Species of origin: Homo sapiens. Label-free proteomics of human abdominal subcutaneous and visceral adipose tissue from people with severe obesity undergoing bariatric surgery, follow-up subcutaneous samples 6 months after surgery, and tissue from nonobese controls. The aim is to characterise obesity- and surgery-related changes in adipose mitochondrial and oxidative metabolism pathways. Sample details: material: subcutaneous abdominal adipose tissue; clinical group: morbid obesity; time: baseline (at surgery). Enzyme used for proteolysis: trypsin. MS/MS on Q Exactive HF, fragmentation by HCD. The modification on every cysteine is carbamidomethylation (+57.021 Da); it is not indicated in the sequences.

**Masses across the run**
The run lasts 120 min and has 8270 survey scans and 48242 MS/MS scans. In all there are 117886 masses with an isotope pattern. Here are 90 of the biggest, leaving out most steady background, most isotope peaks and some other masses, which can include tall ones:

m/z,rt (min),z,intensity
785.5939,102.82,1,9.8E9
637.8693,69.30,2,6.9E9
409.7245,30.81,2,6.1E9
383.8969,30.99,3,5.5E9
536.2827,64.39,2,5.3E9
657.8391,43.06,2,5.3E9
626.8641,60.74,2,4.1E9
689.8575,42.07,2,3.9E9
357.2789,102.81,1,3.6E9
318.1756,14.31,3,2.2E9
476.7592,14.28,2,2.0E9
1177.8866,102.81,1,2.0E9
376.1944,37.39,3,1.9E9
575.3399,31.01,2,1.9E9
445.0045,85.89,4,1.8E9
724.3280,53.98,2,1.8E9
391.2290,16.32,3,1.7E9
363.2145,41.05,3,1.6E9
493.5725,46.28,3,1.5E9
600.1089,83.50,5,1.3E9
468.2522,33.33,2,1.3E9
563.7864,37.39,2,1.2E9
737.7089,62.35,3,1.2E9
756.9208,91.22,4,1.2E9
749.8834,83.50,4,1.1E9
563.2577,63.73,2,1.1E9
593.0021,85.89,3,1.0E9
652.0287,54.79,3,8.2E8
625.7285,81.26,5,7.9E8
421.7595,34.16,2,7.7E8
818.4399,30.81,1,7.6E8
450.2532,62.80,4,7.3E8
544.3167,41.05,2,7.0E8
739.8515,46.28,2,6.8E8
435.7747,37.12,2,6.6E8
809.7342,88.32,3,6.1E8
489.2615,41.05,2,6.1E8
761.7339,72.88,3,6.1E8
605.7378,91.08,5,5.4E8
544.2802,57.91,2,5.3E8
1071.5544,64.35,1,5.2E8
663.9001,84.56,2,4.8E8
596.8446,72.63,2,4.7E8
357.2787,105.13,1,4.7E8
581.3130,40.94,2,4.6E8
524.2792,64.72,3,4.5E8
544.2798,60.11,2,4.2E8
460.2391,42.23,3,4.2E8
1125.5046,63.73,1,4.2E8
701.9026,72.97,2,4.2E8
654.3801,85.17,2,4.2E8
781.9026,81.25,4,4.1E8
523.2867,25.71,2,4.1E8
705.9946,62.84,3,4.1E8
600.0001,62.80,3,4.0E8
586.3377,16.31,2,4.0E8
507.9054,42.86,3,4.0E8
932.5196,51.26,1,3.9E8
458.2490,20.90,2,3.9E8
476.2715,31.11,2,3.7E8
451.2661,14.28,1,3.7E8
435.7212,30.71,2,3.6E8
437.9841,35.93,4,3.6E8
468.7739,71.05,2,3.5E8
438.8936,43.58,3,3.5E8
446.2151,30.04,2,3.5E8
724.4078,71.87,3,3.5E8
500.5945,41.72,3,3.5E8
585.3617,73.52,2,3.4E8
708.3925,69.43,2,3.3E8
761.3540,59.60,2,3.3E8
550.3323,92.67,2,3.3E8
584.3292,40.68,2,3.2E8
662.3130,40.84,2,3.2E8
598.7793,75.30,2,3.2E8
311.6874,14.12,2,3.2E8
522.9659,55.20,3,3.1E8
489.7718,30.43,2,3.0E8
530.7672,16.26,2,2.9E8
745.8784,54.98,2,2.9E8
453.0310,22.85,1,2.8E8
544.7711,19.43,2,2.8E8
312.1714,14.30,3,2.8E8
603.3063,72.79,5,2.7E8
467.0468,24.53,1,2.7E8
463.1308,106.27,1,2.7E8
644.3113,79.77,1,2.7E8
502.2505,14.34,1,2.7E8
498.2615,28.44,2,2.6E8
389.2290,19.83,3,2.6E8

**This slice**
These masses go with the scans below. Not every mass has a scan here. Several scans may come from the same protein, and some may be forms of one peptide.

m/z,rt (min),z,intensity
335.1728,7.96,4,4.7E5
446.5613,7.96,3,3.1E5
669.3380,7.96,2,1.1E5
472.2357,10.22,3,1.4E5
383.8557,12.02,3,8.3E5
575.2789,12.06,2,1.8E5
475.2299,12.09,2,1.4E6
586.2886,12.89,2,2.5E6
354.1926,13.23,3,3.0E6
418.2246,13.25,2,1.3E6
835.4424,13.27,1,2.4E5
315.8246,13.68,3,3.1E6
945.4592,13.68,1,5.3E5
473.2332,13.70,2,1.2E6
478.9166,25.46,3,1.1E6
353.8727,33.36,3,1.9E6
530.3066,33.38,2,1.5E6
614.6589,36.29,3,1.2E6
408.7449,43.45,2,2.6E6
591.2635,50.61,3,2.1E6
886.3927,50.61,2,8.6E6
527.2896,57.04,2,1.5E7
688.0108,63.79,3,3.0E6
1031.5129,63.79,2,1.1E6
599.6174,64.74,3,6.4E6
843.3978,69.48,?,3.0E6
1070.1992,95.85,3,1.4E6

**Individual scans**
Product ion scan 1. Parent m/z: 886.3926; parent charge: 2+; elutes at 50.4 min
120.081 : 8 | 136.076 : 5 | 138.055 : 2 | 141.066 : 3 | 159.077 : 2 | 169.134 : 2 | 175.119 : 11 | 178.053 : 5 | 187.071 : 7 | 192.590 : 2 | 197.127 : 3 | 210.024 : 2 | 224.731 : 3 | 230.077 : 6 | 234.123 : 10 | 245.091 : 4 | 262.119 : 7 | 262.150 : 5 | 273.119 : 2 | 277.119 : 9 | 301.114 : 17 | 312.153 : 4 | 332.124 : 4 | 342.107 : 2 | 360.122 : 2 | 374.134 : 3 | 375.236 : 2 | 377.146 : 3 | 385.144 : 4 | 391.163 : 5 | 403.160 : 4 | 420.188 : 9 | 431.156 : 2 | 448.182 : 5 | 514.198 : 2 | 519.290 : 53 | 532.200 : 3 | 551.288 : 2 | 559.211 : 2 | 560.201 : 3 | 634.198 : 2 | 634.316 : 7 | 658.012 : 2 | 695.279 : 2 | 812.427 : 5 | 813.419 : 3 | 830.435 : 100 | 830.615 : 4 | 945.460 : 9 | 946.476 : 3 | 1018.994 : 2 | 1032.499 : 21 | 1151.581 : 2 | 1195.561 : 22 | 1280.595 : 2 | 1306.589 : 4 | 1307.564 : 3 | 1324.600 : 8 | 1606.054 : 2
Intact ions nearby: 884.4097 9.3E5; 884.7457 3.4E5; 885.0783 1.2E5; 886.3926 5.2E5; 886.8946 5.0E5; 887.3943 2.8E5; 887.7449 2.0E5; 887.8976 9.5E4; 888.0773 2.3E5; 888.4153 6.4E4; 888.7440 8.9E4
Candidate: ADNFEYSDPVDGSISR (99%)
Protein: Phosphoglucomutase-1 (PGM1, P36871)
Interpreted peaks: 120.081 (immonium F), 136.076 (immonium Y), 159.077 (a2), 169.134 (int. PV-28), 175.119 (y1), 187.071 (b2), 197.127 (int. PV), 230.077 (int. DN), 234.123 (int. NF-28), 262.119 (int. NF), 262.150 (y2), 273.119 (a3), 277.119 (int. FE), 301.114 (b3), 312.153 (int. DPV), 375.236 (y3), 377.146 (int. DNF), 391.163 (int. NFE), 420.188 (a4), 431.156 (b4-17), 448.182 (b4), 519.290 (y5), 559.211 (b5-18), 560.201 (b5-17), 634.316 (y6), 812.427 (y8-18), 830.435 (y8), 945.460 (y9), 1032.499 (y10), 1195.561 (y11), 1306.589 (y12-18), 1307.564 (y12-17), 1324.600 (y12)

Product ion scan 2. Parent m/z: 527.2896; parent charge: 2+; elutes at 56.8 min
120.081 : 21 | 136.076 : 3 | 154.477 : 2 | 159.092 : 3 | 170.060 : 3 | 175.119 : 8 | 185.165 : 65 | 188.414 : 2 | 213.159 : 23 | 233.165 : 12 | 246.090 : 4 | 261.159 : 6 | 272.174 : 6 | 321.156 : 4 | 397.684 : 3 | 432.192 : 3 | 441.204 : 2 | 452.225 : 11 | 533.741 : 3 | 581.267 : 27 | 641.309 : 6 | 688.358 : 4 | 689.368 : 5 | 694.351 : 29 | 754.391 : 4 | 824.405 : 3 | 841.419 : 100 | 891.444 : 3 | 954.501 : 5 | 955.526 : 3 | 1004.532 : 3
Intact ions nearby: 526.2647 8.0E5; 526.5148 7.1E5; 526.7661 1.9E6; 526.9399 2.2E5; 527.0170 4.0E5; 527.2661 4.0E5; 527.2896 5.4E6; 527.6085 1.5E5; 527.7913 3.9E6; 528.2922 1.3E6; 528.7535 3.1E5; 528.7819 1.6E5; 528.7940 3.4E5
Candidate: VIFLENYR (99%)
Protein: Glycogen phosphorylase, liver form (PYGL, P06737) (or a close relative)
Interpreted peaks: 120.081 (immonium F), 136.076 (immonium Y), 175.119 (y1), 185.165 (a2), 213.159 (b2), 233.165 (int. IF-28), 261.159 (int. IF), 321.156 (y2-17), 452.225 (y3), 581.267 (y4), 694.351 (y5), 841.419 (y6), 954.501 (y7)

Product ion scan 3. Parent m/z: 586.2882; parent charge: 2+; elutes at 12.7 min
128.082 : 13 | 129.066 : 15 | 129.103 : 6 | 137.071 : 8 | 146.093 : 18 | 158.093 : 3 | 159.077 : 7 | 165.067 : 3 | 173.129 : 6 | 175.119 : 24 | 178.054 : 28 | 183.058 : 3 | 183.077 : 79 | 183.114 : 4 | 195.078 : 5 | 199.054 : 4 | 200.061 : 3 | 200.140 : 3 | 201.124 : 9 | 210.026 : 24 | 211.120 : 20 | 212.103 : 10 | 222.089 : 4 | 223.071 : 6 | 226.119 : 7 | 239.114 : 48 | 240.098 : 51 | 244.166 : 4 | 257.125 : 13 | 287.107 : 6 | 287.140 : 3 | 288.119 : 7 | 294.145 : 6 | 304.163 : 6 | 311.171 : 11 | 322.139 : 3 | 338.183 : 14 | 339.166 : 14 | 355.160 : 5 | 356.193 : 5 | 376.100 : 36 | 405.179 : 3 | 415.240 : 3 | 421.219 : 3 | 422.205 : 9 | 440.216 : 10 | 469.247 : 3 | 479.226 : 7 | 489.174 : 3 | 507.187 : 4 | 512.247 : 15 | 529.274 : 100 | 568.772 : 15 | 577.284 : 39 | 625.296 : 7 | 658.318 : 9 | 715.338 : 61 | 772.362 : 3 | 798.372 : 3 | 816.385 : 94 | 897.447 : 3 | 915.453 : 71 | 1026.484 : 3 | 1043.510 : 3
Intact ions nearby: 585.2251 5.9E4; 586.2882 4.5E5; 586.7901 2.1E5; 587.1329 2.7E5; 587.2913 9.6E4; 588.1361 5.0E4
Candidate: QQVTGEPQER (99%)
Protein: Alpha-hemoglobin-stabilizing protein (AHSP, Q9NZD4)
Interpreted peaks: 158.093 (y1-17), 159.077 (int. TG), 173.129 (int. VT-28), 175.119 (y1), 183.114 (int. VT-18), 201.124 (int. VT), 226.119 (int. PQ), 239.114 (b2-18), 240.098 (b2-17), 257.125 (b2), 288.119 (int. TGE), 304.163 (y2), 338.183 (b3-18), 339.166 (b3-17), 355.160 (int. EPQ), 356.193 (b3), 440.216 (b4-17), 512.247 (y4-17), 529.274 (y4), 577.284 (precursor-18^2), 625.296 (b6-18), 658.318 (y5), 715.338 (y6), 798.372 (y7-18), 816.385 (y7), 897.447 (y8-18), 915.453 (y8), 1026.484 (y9-17), 1043.510 (y9)

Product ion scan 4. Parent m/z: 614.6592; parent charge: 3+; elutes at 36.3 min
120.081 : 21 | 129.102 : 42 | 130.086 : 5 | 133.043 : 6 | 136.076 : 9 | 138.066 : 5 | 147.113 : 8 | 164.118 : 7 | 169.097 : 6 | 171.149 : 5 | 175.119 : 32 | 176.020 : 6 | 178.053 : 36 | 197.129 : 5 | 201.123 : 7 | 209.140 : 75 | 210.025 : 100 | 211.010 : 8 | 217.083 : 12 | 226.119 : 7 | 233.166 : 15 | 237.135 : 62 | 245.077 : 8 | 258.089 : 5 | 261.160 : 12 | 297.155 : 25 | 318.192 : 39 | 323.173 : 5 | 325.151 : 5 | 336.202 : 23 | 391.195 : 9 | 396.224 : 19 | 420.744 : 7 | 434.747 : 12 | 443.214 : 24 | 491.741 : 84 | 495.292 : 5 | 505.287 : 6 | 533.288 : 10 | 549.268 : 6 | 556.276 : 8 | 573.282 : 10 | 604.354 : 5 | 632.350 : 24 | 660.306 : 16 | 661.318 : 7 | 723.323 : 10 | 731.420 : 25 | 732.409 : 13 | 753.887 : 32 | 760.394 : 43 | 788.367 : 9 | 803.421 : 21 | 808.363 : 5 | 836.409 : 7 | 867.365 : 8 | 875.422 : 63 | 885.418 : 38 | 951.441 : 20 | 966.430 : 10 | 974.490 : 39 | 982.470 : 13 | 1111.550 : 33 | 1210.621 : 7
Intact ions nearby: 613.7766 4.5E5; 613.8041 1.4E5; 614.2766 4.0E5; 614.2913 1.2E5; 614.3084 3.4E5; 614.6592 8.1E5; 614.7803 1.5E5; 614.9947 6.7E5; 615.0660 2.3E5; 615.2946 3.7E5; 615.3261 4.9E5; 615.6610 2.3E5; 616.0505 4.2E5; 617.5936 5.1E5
Candidate: QALRYYRCVVSEGLK (70%); else HVVPAQVHVNGGALASER selected as M+1 (10%); else something unlisted (20%)
More than one sequence is compatible with the scan.
Protein: Beta-klotho (KLB, Q86Z14), if the peptide is right
Interpreted peaks, assuming the first: 129.102 (y1-18), 130.086 (y1-17), 133.043 (immonium C(cam)), 136.076 (immonium Y), 147.113 (y1), 533.288 (y5), 556.276 (b8^2), 604.354 (a5), 632.350 (b5), 731.420 (y7), 1111.550 (b8), 1210.621 (b9)

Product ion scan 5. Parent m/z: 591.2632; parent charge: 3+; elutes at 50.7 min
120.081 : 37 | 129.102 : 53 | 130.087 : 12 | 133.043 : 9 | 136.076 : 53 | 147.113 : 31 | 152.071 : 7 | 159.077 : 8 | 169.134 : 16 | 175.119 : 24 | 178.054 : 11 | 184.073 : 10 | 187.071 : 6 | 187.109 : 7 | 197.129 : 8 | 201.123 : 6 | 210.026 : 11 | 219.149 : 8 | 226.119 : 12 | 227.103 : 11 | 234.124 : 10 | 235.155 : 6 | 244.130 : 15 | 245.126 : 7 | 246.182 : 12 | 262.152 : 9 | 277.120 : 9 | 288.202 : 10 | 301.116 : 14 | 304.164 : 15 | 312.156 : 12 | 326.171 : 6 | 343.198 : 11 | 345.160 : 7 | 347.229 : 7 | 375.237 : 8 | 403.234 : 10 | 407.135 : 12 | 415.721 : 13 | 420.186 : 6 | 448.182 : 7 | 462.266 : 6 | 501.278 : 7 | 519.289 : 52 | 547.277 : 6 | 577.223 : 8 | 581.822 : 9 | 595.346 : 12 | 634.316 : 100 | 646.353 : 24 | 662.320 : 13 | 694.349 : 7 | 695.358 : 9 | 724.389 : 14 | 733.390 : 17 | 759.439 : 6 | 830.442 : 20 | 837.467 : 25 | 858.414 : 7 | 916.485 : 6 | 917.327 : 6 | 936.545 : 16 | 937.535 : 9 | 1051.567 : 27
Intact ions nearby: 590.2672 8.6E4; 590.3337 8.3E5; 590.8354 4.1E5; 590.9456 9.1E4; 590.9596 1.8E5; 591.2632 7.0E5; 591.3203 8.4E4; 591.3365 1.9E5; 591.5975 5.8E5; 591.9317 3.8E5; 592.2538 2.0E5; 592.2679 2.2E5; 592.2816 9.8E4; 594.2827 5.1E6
The same neutral mass as scan 1, in a different charge state and at about the same time. Shared peaks include scan 1's b3, b4, y1, y2, y3, y5, y6 and y8.
Candidate: ADNFEYSDPVDGSISR (99%)
Protein: Phosphoglucomutase-1 (PGM1, P36871)
Interpreted peaks: 120.081 (immonium F), 136.076 (immonium Y), 159.077 (a2), 169.134 (int. PV-28), 175.119 (y1), 187.071 (b2), 197.129 (int. PV), 201.123 (int. SI), 245.126 (y2-17), 262.152 (y2), 277.120 (int. FE), 301.116 (b3), 312.156 (int. DPV), 375.237 (y3), 415.721 (y8^2), 420.186 (a4), 448.182 (b4), 462.266 (y4), 501.278 (y5-18), 519.289 (y5), 577.223 (b5), 634.316 (y6), 733.390 (y7), 830.442 (y8)

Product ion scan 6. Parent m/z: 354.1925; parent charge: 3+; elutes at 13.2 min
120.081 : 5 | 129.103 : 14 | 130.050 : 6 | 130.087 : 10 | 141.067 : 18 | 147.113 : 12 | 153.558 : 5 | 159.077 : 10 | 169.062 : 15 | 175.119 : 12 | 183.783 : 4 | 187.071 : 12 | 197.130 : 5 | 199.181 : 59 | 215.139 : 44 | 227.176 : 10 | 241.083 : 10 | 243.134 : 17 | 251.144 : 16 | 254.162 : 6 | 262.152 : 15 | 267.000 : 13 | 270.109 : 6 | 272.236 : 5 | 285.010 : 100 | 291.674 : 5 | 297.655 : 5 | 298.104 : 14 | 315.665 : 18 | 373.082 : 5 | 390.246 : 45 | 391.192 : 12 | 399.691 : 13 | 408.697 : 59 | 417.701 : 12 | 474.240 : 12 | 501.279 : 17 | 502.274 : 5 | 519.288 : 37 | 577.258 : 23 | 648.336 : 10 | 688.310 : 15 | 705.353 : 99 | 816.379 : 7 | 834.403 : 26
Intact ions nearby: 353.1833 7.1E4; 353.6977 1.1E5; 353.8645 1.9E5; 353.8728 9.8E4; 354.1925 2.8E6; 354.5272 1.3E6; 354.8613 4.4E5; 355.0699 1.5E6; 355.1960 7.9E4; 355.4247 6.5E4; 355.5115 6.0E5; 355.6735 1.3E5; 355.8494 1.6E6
Candidate: LIEEEGSKR (80%); else LIEEGESKR (15%)
Two adjacent residues could be the other way round.
Protein: Glycogen phosphorylase, liver form (PYGL, P06737), if the peptide is right
Interpreted peaks, assuming the first: 175.119 (y1), 199.181 (a2), 227.176 (b2), 390.246 (y3), 408.697 (y7-18^2), 417.701 (y7^2), 474.240 (y8^2), 705.353 (y6), 816.379 (y7-18), 834.403 (y7)

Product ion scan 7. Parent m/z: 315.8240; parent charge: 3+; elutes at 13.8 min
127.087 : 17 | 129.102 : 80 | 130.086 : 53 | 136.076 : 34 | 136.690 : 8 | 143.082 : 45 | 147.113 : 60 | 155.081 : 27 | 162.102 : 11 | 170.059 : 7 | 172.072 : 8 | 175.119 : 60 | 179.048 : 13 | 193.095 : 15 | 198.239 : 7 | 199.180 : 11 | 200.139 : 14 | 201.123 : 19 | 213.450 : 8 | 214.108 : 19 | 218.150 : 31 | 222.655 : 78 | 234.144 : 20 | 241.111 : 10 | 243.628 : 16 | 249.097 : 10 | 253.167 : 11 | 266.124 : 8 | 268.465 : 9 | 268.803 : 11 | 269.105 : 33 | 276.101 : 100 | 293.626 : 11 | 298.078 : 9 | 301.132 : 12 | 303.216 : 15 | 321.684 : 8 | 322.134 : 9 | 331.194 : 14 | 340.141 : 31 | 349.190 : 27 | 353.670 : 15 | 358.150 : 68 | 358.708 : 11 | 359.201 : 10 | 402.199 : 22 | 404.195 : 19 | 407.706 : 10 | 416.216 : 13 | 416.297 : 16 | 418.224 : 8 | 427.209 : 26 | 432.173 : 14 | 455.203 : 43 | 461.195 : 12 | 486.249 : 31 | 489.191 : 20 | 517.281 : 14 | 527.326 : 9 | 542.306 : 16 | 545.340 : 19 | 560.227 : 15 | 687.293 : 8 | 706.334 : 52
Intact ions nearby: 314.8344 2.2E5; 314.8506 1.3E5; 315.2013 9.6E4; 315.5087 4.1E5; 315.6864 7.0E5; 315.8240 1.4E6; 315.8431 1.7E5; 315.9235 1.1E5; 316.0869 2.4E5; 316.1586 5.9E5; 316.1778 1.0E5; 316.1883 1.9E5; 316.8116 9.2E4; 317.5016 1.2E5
Candidate: AAPGYHMAK (99%)
Protein: Glycogen phosphorylase, liver form (PYGL, P06737) (or a close relative)
Interpreted peaks: 129.102 (y1-18), 130.086 (y1-17), 136.076 (immonium Y), 143.082 (b2), 147.113 (y1), 200.139 (y2-18), 201.123 (y2-17), 218.150 (y2), 243.628 (y4^2), 268.465 (y7^3), 340.141 (int. HMA), 349.190 (y3), 353.670 (y6^2), 358.150 (int. GYH), 402.199 (y7^2), 432.173 (int. YHM), 455.203 (int. PGYH), 486.249 (y4), 489.191 (int. GYHM), 706.334 (y6)

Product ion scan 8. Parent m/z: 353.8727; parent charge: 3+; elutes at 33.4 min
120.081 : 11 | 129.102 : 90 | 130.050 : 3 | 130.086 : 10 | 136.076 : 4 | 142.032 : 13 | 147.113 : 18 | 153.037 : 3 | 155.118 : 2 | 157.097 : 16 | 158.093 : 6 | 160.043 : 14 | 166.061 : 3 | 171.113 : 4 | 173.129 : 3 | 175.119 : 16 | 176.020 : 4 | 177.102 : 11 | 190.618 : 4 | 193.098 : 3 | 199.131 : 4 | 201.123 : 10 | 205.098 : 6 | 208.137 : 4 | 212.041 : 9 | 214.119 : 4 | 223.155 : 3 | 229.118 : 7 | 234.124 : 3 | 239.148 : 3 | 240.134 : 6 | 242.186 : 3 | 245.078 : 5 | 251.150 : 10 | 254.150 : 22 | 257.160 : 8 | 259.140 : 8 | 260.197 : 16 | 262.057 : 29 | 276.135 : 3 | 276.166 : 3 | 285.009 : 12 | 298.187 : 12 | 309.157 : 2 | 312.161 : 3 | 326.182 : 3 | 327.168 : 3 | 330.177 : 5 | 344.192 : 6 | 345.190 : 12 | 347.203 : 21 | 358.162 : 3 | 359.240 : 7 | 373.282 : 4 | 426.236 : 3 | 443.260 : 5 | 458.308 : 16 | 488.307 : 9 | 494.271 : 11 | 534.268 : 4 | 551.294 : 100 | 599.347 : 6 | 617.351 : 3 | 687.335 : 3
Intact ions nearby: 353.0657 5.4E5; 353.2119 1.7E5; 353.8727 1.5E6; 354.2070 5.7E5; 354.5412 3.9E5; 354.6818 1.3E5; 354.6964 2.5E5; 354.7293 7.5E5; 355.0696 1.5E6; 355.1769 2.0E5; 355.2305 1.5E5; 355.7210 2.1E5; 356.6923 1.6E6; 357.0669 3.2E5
Candidate: KQSVEDILK (99%)
Protein: Phosphoglucomutase-1 (PGM1, P36871)
Interpreted peaks: 120.081 (b2-18^2), 129.102 (y1-18), 130.086 (y1-17), 147.113 (y1), 239.148 (b2-18), 240.134 (b2-17), 242.186 (y2-18), 257.160 (b2), 260.197 (y2), 326.182 (b3-18), 327.168 (b3-17), 344.192 (b3), 373.282 (y3), 426.236 (b4-17), 443.260 (b4), 488.307 (y4), 599.347 (y5-18), 617.351 (y5), 687.335 (b6)

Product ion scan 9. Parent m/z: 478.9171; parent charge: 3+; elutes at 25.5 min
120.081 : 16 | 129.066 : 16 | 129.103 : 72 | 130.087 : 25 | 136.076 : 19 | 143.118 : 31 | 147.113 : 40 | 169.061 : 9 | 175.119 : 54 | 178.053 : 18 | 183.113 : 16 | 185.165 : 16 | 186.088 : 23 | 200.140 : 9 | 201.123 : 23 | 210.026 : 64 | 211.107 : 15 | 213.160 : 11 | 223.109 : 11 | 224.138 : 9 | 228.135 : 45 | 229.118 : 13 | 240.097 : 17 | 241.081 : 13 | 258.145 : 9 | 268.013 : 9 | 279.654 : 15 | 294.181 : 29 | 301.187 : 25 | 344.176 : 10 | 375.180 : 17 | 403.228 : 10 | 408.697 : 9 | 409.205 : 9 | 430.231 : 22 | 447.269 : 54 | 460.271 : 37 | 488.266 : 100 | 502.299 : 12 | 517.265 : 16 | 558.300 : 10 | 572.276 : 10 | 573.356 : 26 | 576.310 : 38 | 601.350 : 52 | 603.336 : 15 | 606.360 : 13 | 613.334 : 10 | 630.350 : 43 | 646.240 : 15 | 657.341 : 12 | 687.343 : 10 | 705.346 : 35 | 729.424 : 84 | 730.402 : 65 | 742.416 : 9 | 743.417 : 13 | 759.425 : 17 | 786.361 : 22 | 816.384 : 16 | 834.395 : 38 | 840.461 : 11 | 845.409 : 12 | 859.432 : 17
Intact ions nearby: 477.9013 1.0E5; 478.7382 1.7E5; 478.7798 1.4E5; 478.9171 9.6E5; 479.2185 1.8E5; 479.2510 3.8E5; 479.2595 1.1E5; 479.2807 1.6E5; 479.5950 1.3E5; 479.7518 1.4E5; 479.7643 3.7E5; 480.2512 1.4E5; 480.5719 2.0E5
Candidate: RMSLIEEEGSKR (99%)
Protein: Glycogen phosphorylase, liver form (PYGL, P06737)
Interpreted peaks: 175.119 (y1), 224.138 (y4^2), 279.654 (y5-18^2), 344.176 (y6-18^2), 375.180 (b3), 408.697 (y7-18^2), 447.269 (y4), 460.271 (a4), 488.266 (b4), 558.300 (y5-18), 573.356 (a5), 576.310 (y5), 601.350 (b5), 687.343 (y6-18), 705.346 (y6), 730.402 (b6), 816.384 (y7-18), 834.395 (y7), 859.432 (b7)

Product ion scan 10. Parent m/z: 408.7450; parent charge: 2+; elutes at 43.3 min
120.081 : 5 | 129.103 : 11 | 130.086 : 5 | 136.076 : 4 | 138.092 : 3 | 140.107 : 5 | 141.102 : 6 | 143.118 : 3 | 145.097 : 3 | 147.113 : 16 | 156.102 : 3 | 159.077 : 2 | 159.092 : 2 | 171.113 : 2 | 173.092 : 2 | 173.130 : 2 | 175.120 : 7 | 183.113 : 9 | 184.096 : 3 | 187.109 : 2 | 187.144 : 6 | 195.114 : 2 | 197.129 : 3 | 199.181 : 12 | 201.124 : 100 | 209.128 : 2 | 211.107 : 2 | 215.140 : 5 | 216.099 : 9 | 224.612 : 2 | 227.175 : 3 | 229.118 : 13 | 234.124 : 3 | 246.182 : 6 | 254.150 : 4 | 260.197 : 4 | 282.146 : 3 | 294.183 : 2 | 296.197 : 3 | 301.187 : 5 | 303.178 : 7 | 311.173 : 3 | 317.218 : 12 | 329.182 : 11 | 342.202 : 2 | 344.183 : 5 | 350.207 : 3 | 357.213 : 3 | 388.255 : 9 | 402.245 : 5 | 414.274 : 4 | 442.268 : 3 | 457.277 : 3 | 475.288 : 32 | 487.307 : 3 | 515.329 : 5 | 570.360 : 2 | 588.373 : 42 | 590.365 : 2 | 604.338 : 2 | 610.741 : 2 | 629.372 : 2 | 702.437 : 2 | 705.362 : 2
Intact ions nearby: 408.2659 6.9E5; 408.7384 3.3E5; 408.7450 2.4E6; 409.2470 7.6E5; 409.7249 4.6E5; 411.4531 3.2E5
Candidate: DLISAGLK (99%)
Protein: Alpha-hemoglobin-stabilizing protein (AHSP, Q9NZD4)
Interpreted peaks: 129.103 (y1-18), 130.086 (y1-17), 143.118 (int. GL-28), 147.113 (y1), 159.077 (int. SA), 171.113 (int. GL), 199.181 (int. LI-28), 201.124 (a2), 211.107 (b2-18), 216.099 (int. SAG), 227.175 (int. LI), 229.118 (b2), 260.197 (y2), 317.218 (y3), 329.182 (int. ISAG), 342.202 (b3), 388.255 (y4), 457.277 (y5-18), 475.288 (y5), 570.360 (y6-18), 588.373 (y6)

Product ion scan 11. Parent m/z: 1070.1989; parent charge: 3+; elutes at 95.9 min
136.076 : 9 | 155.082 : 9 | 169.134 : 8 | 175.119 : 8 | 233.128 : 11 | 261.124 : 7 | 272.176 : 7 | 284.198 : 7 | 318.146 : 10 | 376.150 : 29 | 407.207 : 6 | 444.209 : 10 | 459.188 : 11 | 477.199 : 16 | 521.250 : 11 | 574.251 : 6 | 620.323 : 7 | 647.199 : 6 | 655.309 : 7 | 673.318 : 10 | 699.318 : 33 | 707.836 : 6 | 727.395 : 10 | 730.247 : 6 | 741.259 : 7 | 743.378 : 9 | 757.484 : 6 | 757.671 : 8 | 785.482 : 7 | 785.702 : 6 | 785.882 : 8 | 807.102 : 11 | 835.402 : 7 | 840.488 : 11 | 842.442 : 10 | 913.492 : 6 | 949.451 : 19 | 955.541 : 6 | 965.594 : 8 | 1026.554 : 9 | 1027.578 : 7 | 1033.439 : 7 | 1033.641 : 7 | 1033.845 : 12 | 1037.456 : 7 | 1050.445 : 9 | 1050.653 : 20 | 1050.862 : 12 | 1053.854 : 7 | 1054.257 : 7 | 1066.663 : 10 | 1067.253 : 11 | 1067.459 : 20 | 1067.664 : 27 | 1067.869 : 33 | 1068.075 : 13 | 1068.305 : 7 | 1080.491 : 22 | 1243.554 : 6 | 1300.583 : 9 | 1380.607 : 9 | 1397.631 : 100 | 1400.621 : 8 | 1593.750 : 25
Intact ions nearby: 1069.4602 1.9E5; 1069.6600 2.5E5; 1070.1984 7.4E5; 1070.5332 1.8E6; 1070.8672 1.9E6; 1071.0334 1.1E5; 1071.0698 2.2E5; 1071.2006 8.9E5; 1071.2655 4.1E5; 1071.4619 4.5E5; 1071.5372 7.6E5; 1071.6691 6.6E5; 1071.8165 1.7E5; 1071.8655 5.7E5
Candidate: WIDTQVVLALPYDTPVPGYMNNTVNTMR (99%)
Protein: Glycogen phosphorylase, liver form (PYGL, P06737)
Interpreted peaks: 136.076 (immonium Y), 155.082 (int. PG), 175.119 (y1), 233.128 (int. PY-28), 261.124 (int. PY), 272.176 (a2), 284.198 (int. VLA), 318.146 (int. PGY), 376.150 (int. PYD), 407.207 (y3), 444.209 (int. DTQV), 477.199 (int. PYDT), 521.250 (y4), 574.251 (int. PYDTP), 620.323 (y5), 673.318 (int. PYDTPV), 699.318 (y12^2), 743.378 (b6), 835.402 (y7), 842.442 (b7), 949.451 (y8), 1026.554 (b9), 1080.491 (y9), 1243.554 (y10), 1300.583 (y11), 1380.607 (y12-17), 1397.631 (y12), 1593.750 (y14)

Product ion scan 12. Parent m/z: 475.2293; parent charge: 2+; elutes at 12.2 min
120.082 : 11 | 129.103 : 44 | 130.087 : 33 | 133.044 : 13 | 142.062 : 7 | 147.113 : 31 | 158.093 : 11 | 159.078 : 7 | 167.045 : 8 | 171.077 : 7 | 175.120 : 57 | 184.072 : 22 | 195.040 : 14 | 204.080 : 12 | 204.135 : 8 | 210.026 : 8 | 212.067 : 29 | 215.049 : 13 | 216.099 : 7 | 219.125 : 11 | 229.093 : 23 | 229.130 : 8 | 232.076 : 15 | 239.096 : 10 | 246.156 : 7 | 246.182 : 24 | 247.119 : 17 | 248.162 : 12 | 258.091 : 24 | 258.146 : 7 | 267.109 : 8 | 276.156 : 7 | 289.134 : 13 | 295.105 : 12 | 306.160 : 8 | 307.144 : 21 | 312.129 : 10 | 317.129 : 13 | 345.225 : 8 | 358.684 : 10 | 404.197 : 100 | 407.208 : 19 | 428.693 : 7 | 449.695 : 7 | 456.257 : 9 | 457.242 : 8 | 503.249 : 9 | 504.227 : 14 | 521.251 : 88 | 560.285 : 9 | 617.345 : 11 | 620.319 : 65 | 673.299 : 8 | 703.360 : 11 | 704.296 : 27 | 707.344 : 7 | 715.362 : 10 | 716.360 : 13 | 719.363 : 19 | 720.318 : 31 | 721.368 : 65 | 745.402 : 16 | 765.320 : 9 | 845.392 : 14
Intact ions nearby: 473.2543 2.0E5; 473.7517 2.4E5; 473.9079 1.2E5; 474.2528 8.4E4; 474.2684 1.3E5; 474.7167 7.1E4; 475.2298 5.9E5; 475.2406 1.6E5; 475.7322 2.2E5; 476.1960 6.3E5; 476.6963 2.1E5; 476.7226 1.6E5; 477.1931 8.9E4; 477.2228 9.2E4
Compared with scan 11, this peptide measures about 2259.13 Da lighter. Recurring here: scan 11's y1, y3, y4 and y5.
Candidate: NNTVNTMR (99%)
Protein: Glycogen phosphorylase, liver form (PYGL, P06737) (or a close relative)
Interpreted peaks: 158.093 (y1-17), 175.120 (y1), 212.067 (b2-17), 229.093 (b2), 289.134 (y2-17), 306.160 (y2), 312.129 (b3-18), 407.208 (y3), 504.227 (y4-17), 521.251 (y4), 620.319 (y5), 703.360 (y6-18), 721.368 (y6)

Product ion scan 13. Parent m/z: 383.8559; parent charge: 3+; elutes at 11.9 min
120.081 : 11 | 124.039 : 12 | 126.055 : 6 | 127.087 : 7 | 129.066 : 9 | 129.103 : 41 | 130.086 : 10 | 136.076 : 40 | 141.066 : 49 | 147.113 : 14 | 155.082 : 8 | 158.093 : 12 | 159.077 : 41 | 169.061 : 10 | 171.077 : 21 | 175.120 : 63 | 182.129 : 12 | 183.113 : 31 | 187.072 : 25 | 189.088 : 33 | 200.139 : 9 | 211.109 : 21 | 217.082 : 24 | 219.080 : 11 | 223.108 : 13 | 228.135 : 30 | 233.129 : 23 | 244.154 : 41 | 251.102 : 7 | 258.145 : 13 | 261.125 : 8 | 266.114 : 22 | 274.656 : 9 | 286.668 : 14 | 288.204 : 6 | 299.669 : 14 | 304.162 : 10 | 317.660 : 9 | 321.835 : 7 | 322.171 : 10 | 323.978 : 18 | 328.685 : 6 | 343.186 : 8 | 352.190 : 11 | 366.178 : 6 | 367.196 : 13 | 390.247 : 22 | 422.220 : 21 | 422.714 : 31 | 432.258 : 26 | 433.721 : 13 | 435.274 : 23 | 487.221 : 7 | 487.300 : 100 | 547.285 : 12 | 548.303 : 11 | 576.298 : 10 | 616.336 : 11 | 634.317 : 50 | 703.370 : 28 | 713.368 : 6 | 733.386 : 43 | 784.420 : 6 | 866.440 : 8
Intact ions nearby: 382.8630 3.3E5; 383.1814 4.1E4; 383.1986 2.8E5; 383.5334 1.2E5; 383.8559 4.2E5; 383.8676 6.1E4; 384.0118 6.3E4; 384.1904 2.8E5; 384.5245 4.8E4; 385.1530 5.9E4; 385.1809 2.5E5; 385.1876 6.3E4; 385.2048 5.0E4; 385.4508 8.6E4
Candidate: EGPYSEPSKR (99%)
Protein: PALM2-AKAP2 fusion protein (PALM2AKAP2, Q9Y2D5)
Interpreted peaks: 136.076 (immonium Y), 158.093 (y1-17), 159.077 (a2), 169.061 (b2-18), 175.120 (y1), 187.072 (b2), 244.154 (y4^2), 266.114 (b3-18), 299.669 (y5-18^2), 321.835 (y8^3), 343.186 (y6-18^2), 352.190 (y6^2), 390.247 (y3), 433.721 (y7^2), 487.300 (y4), 616.336 (y5), 703.370 (y6), 866.440 (y7)
Probable co-eluting peptide: GEVQVSDKER (3+, m/z 382.86): 304.162 (y2), 432.258 (y3), 547.285 (y4), 634.317 (y5), 733.386 (y6)

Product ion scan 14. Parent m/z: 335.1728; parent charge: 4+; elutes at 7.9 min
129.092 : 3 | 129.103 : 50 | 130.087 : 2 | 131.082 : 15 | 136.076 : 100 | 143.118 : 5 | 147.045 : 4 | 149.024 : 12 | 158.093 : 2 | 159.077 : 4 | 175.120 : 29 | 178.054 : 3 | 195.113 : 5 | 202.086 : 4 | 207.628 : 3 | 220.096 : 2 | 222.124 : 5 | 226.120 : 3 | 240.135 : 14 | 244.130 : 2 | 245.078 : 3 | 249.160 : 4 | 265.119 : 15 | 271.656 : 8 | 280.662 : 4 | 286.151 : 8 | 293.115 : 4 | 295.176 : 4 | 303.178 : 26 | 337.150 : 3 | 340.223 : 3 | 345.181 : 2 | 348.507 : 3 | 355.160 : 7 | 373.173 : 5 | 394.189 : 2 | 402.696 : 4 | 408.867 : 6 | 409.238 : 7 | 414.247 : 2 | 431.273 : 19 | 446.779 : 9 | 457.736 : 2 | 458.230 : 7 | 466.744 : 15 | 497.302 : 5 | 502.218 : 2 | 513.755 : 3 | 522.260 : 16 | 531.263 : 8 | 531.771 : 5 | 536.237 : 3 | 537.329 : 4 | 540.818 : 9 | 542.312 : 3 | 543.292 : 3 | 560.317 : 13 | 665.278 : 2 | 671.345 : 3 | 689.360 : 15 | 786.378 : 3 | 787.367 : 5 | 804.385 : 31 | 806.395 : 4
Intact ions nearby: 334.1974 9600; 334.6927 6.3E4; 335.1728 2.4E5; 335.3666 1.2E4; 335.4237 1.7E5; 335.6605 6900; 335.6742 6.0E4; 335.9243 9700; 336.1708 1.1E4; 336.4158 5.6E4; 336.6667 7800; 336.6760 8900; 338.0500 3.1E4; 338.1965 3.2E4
Candidate: IYEKDEEKQR (99%)
Protein: Isoform 2 of Glyoxalase domain-containing protein 4 (GLOD4, Q9HC38-2) (or a close relative)
Interpreted peaks: 136.076 (immonium Y), 158.093 (y1-17), 175.120 (y1), 207.628 (y3-17^2), 244.130 (int. KD), 245.078 (int. DE), 249.160 (a2), 265.119 (int. YE-28), 271.656 (y4-18^2), 280.662 (y4^2), 286.151 (y2-17), 293.115 (int. YE), 303.178 (y2), 345.181 (y5^2), 355.160 (int. EKD-18), 373.173 (int. EKD), 402.696 (y6^2), 408.867 (y9^3), 414.247 (y3-17), 431.273 (y3), 457.736 (y7-18^2), 458.230 (y7-17^2), 466.744 (y7^2), 502.218 (int. EKDE), 522.260 (y8-18^2), 531.263 (y8^2), 536.237 (int. YEKD), 543.292 (y4-17), 560.317 (y4), 671.345 (y5-18), 689.360 (y5), 786.378 (y6-18), 804.385 (y6)

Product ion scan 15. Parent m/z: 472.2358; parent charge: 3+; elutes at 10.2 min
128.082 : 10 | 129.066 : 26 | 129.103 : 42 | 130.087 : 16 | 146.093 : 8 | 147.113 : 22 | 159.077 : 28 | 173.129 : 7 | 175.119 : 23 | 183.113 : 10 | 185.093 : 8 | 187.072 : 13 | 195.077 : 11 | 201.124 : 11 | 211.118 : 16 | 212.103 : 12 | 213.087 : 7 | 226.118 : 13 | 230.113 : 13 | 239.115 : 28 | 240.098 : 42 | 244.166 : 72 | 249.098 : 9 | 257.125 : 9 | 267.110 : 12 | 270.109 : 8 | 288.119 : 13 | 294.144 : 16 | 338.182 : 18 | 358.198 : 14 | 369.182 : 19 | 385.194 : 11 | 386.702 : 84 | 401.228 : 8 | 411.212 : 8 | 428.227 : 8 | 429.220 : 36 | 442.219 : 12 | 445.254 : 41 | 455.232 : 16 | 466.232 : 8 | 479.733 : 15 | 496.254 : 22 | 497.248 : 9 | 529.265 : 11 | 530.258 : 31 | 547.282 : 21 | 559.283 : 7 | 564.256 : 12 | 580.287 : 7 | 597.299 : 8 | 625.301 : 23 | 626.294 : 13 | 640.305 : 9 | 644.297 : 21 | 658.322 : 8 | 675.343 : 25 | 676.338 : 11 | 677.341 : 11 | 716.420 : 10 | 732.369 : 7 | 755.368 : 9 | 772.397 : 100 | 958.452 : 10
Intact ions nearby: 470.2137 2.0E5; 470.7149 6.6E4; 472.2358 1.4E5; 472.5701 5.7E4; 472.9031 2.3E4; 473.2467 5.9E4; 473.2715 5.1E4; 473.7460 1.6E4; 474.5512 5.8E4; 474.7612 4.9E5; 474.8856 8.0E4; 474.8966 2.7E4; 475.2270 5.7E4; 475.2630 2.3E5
Compared with scan 3, this peptide measures about 243.12 Da heavier. Recurring here: that scan's b2. Shifted by that mass: that scan's y2 to 547.282 (y4 here), y4 to 772.397 (y6 here), y6 to 958.452 (y8 here).
Candidate: QQVTGEPQERDK (99%)
Protein: Alpha-hemoglobin-stabilizing protein (AHSP, Q9NZD4)
Interpreted peaks: 129.103 (y1-18), 130.087 (y1-17), 147.113 (y1), 159.077 (int. TG), 173.129 (int. VT-28), 183.113 (int. VT-18), 187.072 (int. GE), 201.124 (int. VT), 226.118 (int. PQ), 239.115 (b2-18), 240.098 (b2-17), 257.125 (b2), 270.109 (int. TGE-18), 288.119 (int. TGE), 338.182 (b3-18), 386.702 (y6^2), 442.219 (y7-18^2), 466.232 (precursor-18^3), 479.733 (y8^2), 496.254 (b5-18), 530.258 (y9^2), 547.282 (y4), 625.301 (b6-18), 626.294 (int. PQERD), 658.322 (y5-17), 675.343 (y5), 755.368 (y6-17), 772.397 (y6), 958.452 (y8)

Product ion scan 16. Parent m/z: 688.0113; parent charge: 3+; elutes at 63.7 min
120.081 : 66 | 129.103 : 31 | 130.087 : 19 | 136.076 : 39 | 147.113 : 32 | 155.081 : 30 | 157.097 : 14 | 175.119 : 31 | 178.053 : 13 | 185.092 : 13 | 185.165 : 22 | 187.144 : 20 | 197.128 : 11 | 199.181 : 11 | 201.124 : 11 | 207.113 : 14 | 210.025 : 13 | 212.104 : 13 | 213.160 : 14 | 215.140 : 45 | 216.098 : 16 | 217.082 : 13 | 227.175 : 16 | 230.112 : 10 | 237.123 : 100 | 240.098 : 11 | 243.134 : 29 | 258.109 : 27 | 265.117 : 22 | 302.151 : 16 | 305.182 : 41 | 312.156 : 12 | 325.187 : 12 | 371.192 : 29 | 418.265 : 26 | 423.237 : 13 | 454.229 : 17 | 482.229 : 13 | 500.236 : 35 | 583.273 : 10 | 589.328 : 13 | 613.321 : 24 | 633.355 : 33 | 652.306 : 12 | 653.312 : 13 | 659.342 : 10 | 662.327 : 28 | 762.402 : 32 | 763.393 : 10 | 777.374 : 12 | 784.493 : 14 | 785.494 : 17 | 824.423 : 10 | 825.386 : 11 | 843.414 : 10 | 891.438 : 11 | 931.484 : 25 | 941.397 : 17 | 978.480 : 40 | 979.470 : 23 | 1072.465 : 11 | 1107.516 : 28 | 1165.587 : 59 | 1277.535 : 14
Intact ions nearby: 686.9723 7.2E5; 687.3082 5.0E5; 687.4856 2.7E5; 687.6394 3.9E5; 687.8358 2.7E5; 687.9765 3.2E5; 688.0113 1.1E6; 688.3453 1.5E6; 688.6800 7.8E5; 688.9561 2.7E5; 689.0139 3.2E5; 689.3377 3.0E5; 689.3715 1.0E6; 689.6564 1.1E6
Candidate: LEQEIQTLESEESQISAK (99%)
Protein: PALM2-AKAP2 fusion protein (PALM2AKAP2, Q9Y2D5)
Interpreted peaks: 129.103 (y1-18), 130.087 (y1-17), 147.113 (y1), 201.124 (y2-17), 215.140 (a2), 243.134 (b2), 305.182 (y3), 371.192 (b3), 418.265 (y4), 482.229 (b4-18), 500.236 (b4), 613.321 (b5), 633.355 (y6), 762.402 (y7), 824.423 (b7-18), 891.438 (y8), 978.480 (y9), 1107.516 (y10)

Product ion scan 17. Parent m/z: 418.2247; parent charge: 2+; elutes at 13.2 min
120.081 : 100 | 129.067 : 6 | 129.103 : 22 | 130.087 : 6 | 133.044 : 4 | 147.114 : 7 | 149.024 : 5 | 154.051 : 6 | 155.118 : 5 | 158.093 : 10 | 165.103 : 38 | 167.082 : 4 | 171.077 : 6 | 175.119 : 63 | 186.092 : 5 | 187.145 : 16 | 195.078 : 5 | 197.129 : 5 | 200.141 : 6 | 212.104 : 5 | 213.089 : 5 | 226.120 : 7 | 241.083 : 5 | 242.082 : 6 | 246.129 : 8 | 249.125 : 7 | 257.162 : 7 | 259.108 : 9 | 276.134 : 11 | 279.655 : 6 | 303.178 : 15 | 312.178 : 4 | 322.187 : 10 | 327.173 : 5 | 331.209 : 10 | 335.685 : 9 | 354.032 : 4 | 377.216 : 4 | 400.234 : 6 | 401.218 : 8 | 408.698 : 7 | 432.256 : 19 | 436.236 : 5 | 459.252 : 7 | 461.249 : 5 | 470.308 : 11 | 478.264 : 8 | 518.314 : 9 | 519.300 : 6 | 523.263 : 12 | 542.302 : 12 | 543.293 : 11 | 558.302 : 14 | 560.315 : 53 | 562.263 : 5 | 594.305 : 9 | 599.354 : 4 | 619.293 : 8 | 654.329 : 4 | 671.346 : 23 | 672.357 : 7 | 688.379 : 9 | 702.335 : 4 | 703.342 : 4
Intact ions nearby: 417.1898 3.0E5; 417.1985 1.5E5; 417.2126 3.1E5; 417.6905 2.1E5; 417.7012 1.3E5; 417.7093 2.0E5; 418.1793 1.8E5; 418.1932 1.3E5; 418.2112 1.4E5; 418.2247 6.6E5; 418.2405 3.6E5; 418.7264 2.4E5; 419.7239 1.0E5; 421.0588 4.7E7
Candidate: FQQTGVR (99%)
Protein: Phosphoglucomutase-1 (PGM1, P36871)
Interpreted peaks: 120.081 (immonium F), 158.093 (y1-17), 175.119 (y1), 257.162 (y2-17), 259.108 (b2-17), 276.134 (b2), 331.209 (y3), 335.685 (y6-18^2), 432.256 (y4), 542.302 (y5-18), 543.293 (y5-17), 560.315 (y5), 562.263 (b5), 671.346 (y6-17), 688.379 (y6)

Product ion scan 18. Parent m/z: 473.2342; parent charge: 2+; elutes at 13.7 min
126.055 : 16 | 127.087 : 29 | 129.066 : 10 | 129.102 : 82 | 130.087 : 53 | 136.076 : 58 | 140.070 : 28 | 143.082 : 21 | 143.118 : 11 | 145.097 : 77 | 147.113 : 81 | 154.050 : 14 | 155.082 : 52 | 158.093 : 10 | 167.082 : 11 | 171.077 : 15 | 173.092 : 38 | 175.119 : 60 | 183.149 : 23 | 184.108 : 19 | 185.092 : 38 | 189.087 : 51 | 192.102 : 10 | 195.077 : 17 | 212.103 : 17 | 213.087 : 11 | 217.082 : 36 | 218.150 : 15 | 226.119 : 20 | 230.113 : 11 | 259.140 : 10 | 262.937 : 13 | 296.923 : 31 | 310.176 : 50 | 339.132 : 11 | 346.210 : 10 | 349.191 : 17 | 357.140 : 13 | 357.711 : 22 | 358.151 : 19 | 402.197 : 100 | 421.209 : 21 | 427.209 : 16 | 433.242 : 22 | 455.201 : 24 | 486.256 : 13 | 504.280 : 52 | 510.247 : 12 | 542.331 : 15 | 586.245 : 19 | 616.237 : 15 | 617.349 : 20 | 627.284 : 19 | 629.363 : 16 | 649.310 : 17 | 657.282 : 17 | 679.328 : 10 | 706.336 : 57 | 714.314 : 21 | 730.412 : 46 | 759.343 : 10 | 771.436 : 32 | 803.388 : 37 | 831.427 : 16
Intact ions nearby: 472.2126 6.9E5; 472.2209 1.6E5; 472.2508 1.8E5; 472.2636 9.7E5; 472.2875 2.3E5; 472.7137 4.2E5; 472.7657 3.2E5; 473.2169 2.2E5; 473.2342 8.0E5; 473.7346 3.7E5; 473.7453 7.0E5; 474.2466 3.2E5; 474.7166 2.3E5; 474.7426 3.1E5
The same neutral mass as scan 7, in a different charge state and at about the same time. Shared peaks include that scan's b2, y1, y2, y3, y6 and y7^2.
Candidate: AAPGYHMAK (99%)
Protein: Glycogen phosphorylase, liver form (PYGL, P06737) (or a close relative)
Interpreted peaks: 129.102 (y1-18), 130.087 (y1-17), 136.076 (immonium Y), 143.082 (b2), 147.113 (y1), 218.150 (y2), 226.119 (int. APG), 349.191 (y3), 358.151 (int. GYH), 402.197 (y7^2), 455.201 (int. PGYH), 586.245 (int. PGYHM), 649.310 (y5), 657.282 (int. PGYHMA), 706.336 (y6), 803.388 (y7)

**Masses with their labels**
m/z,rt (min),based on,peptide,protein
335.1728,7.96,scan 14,IYEKDEEKQR,GLOD4 (or a close relative)
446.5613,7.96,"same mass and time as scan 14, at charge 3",IYEKDEEKQR,GLOD4 (or a close relative)
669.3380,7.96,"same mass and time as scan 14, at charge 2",IYEKDEEKQR,GLOD4 (or a close relative)
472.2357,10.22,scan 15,QQVTGEPQERDK,AHSP
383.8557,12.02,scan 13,EGPYSEPSKR,PALM2AKAP2
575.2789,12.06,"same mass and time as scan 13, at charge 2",EGPYSEPSKR,PALM2AKAP2
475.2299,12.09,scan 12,NNTVNTMR,PYGL (or a close relative)
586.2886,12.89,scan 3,QQVTGEPQER,AHSP
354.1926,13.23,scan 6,LIEEEGSKR (uncertain),"PYGL, if the peptide is right"
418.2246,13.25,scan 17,FQQTGVR,PGM1
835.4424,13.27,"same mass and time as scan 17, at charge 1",FQQTGVR,PGM1
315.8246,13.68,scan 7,AAPGYHMAK,PYGL (or a close relative)
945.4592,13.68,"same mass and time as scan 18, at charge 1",AAPGYHMAK,PYGL (or a close relative)
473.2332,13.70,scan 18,AAPGYHMAK,PYGL (or a close relative)
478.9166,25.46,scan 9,RMSLIEEEGSKR,PYGL
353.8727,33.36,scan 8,KQSVEDILK,PGM1
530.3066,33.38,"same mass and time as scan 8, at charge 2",KQSVEDILK,PGM1
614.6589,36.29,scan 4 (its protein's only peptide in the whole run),QALRYYRCVVSEGLK (uncertain),"KLB, if the peptide is right (rests on one peptide)"
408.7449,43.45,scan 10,DLISAGLK,AHSP
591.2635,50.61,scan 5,ADNFEYSDPVDGSISR,PGM1
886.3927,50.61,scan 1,ADNFEYSDPVDGSISR,PGM1
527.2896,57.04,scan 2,VIFLENYR,PYGL (or a close relative)
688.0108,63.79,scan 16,LEQEIQTLESEESQISAK,PALM2AKAP2
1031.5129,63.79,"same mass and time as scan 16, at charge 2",LEQEIQTLESEESQISAK,PALM2AKAP2
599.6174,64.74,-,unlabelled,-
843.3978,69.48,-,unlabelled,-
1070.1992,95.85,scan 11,WIDTQVVLALPYDTPVPGYMNNTVNTMR,PYGL

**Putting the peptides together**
- Scans 1, 5, 8 and 17: 3 peptides of Phosphoglucomutase-1 (PGM1, P36871). These scans cover residues 323-329, 406-414 and 471-486 of its 562 residues.
- Scans 2, 7, 9, 11, 12 and 18: 5 peptides of Glycogen phosphorylase, liver form (PYGL, P06737). These scans cover residues 216-243, 428-439, 610-618 and 643-650 of its 847 residues. 3 of the peptides could also come from a close relative. Scan 6 may belong here too.
- Scans 3, 10 and 15: 3 peptides of Alpha-hemoglobin-stabilizing protein (AHSP, Q9NZD4). These scans cover residues 9-16 and 54-65 of its 102 residues.
- Scans 13 and 16: 2 peptides of PALM2-AKAP2 fusion protein (PALM2AKAP2, Q9Y2D5). These scans cover residues 87-104 and 646-655 of its 1103 residues.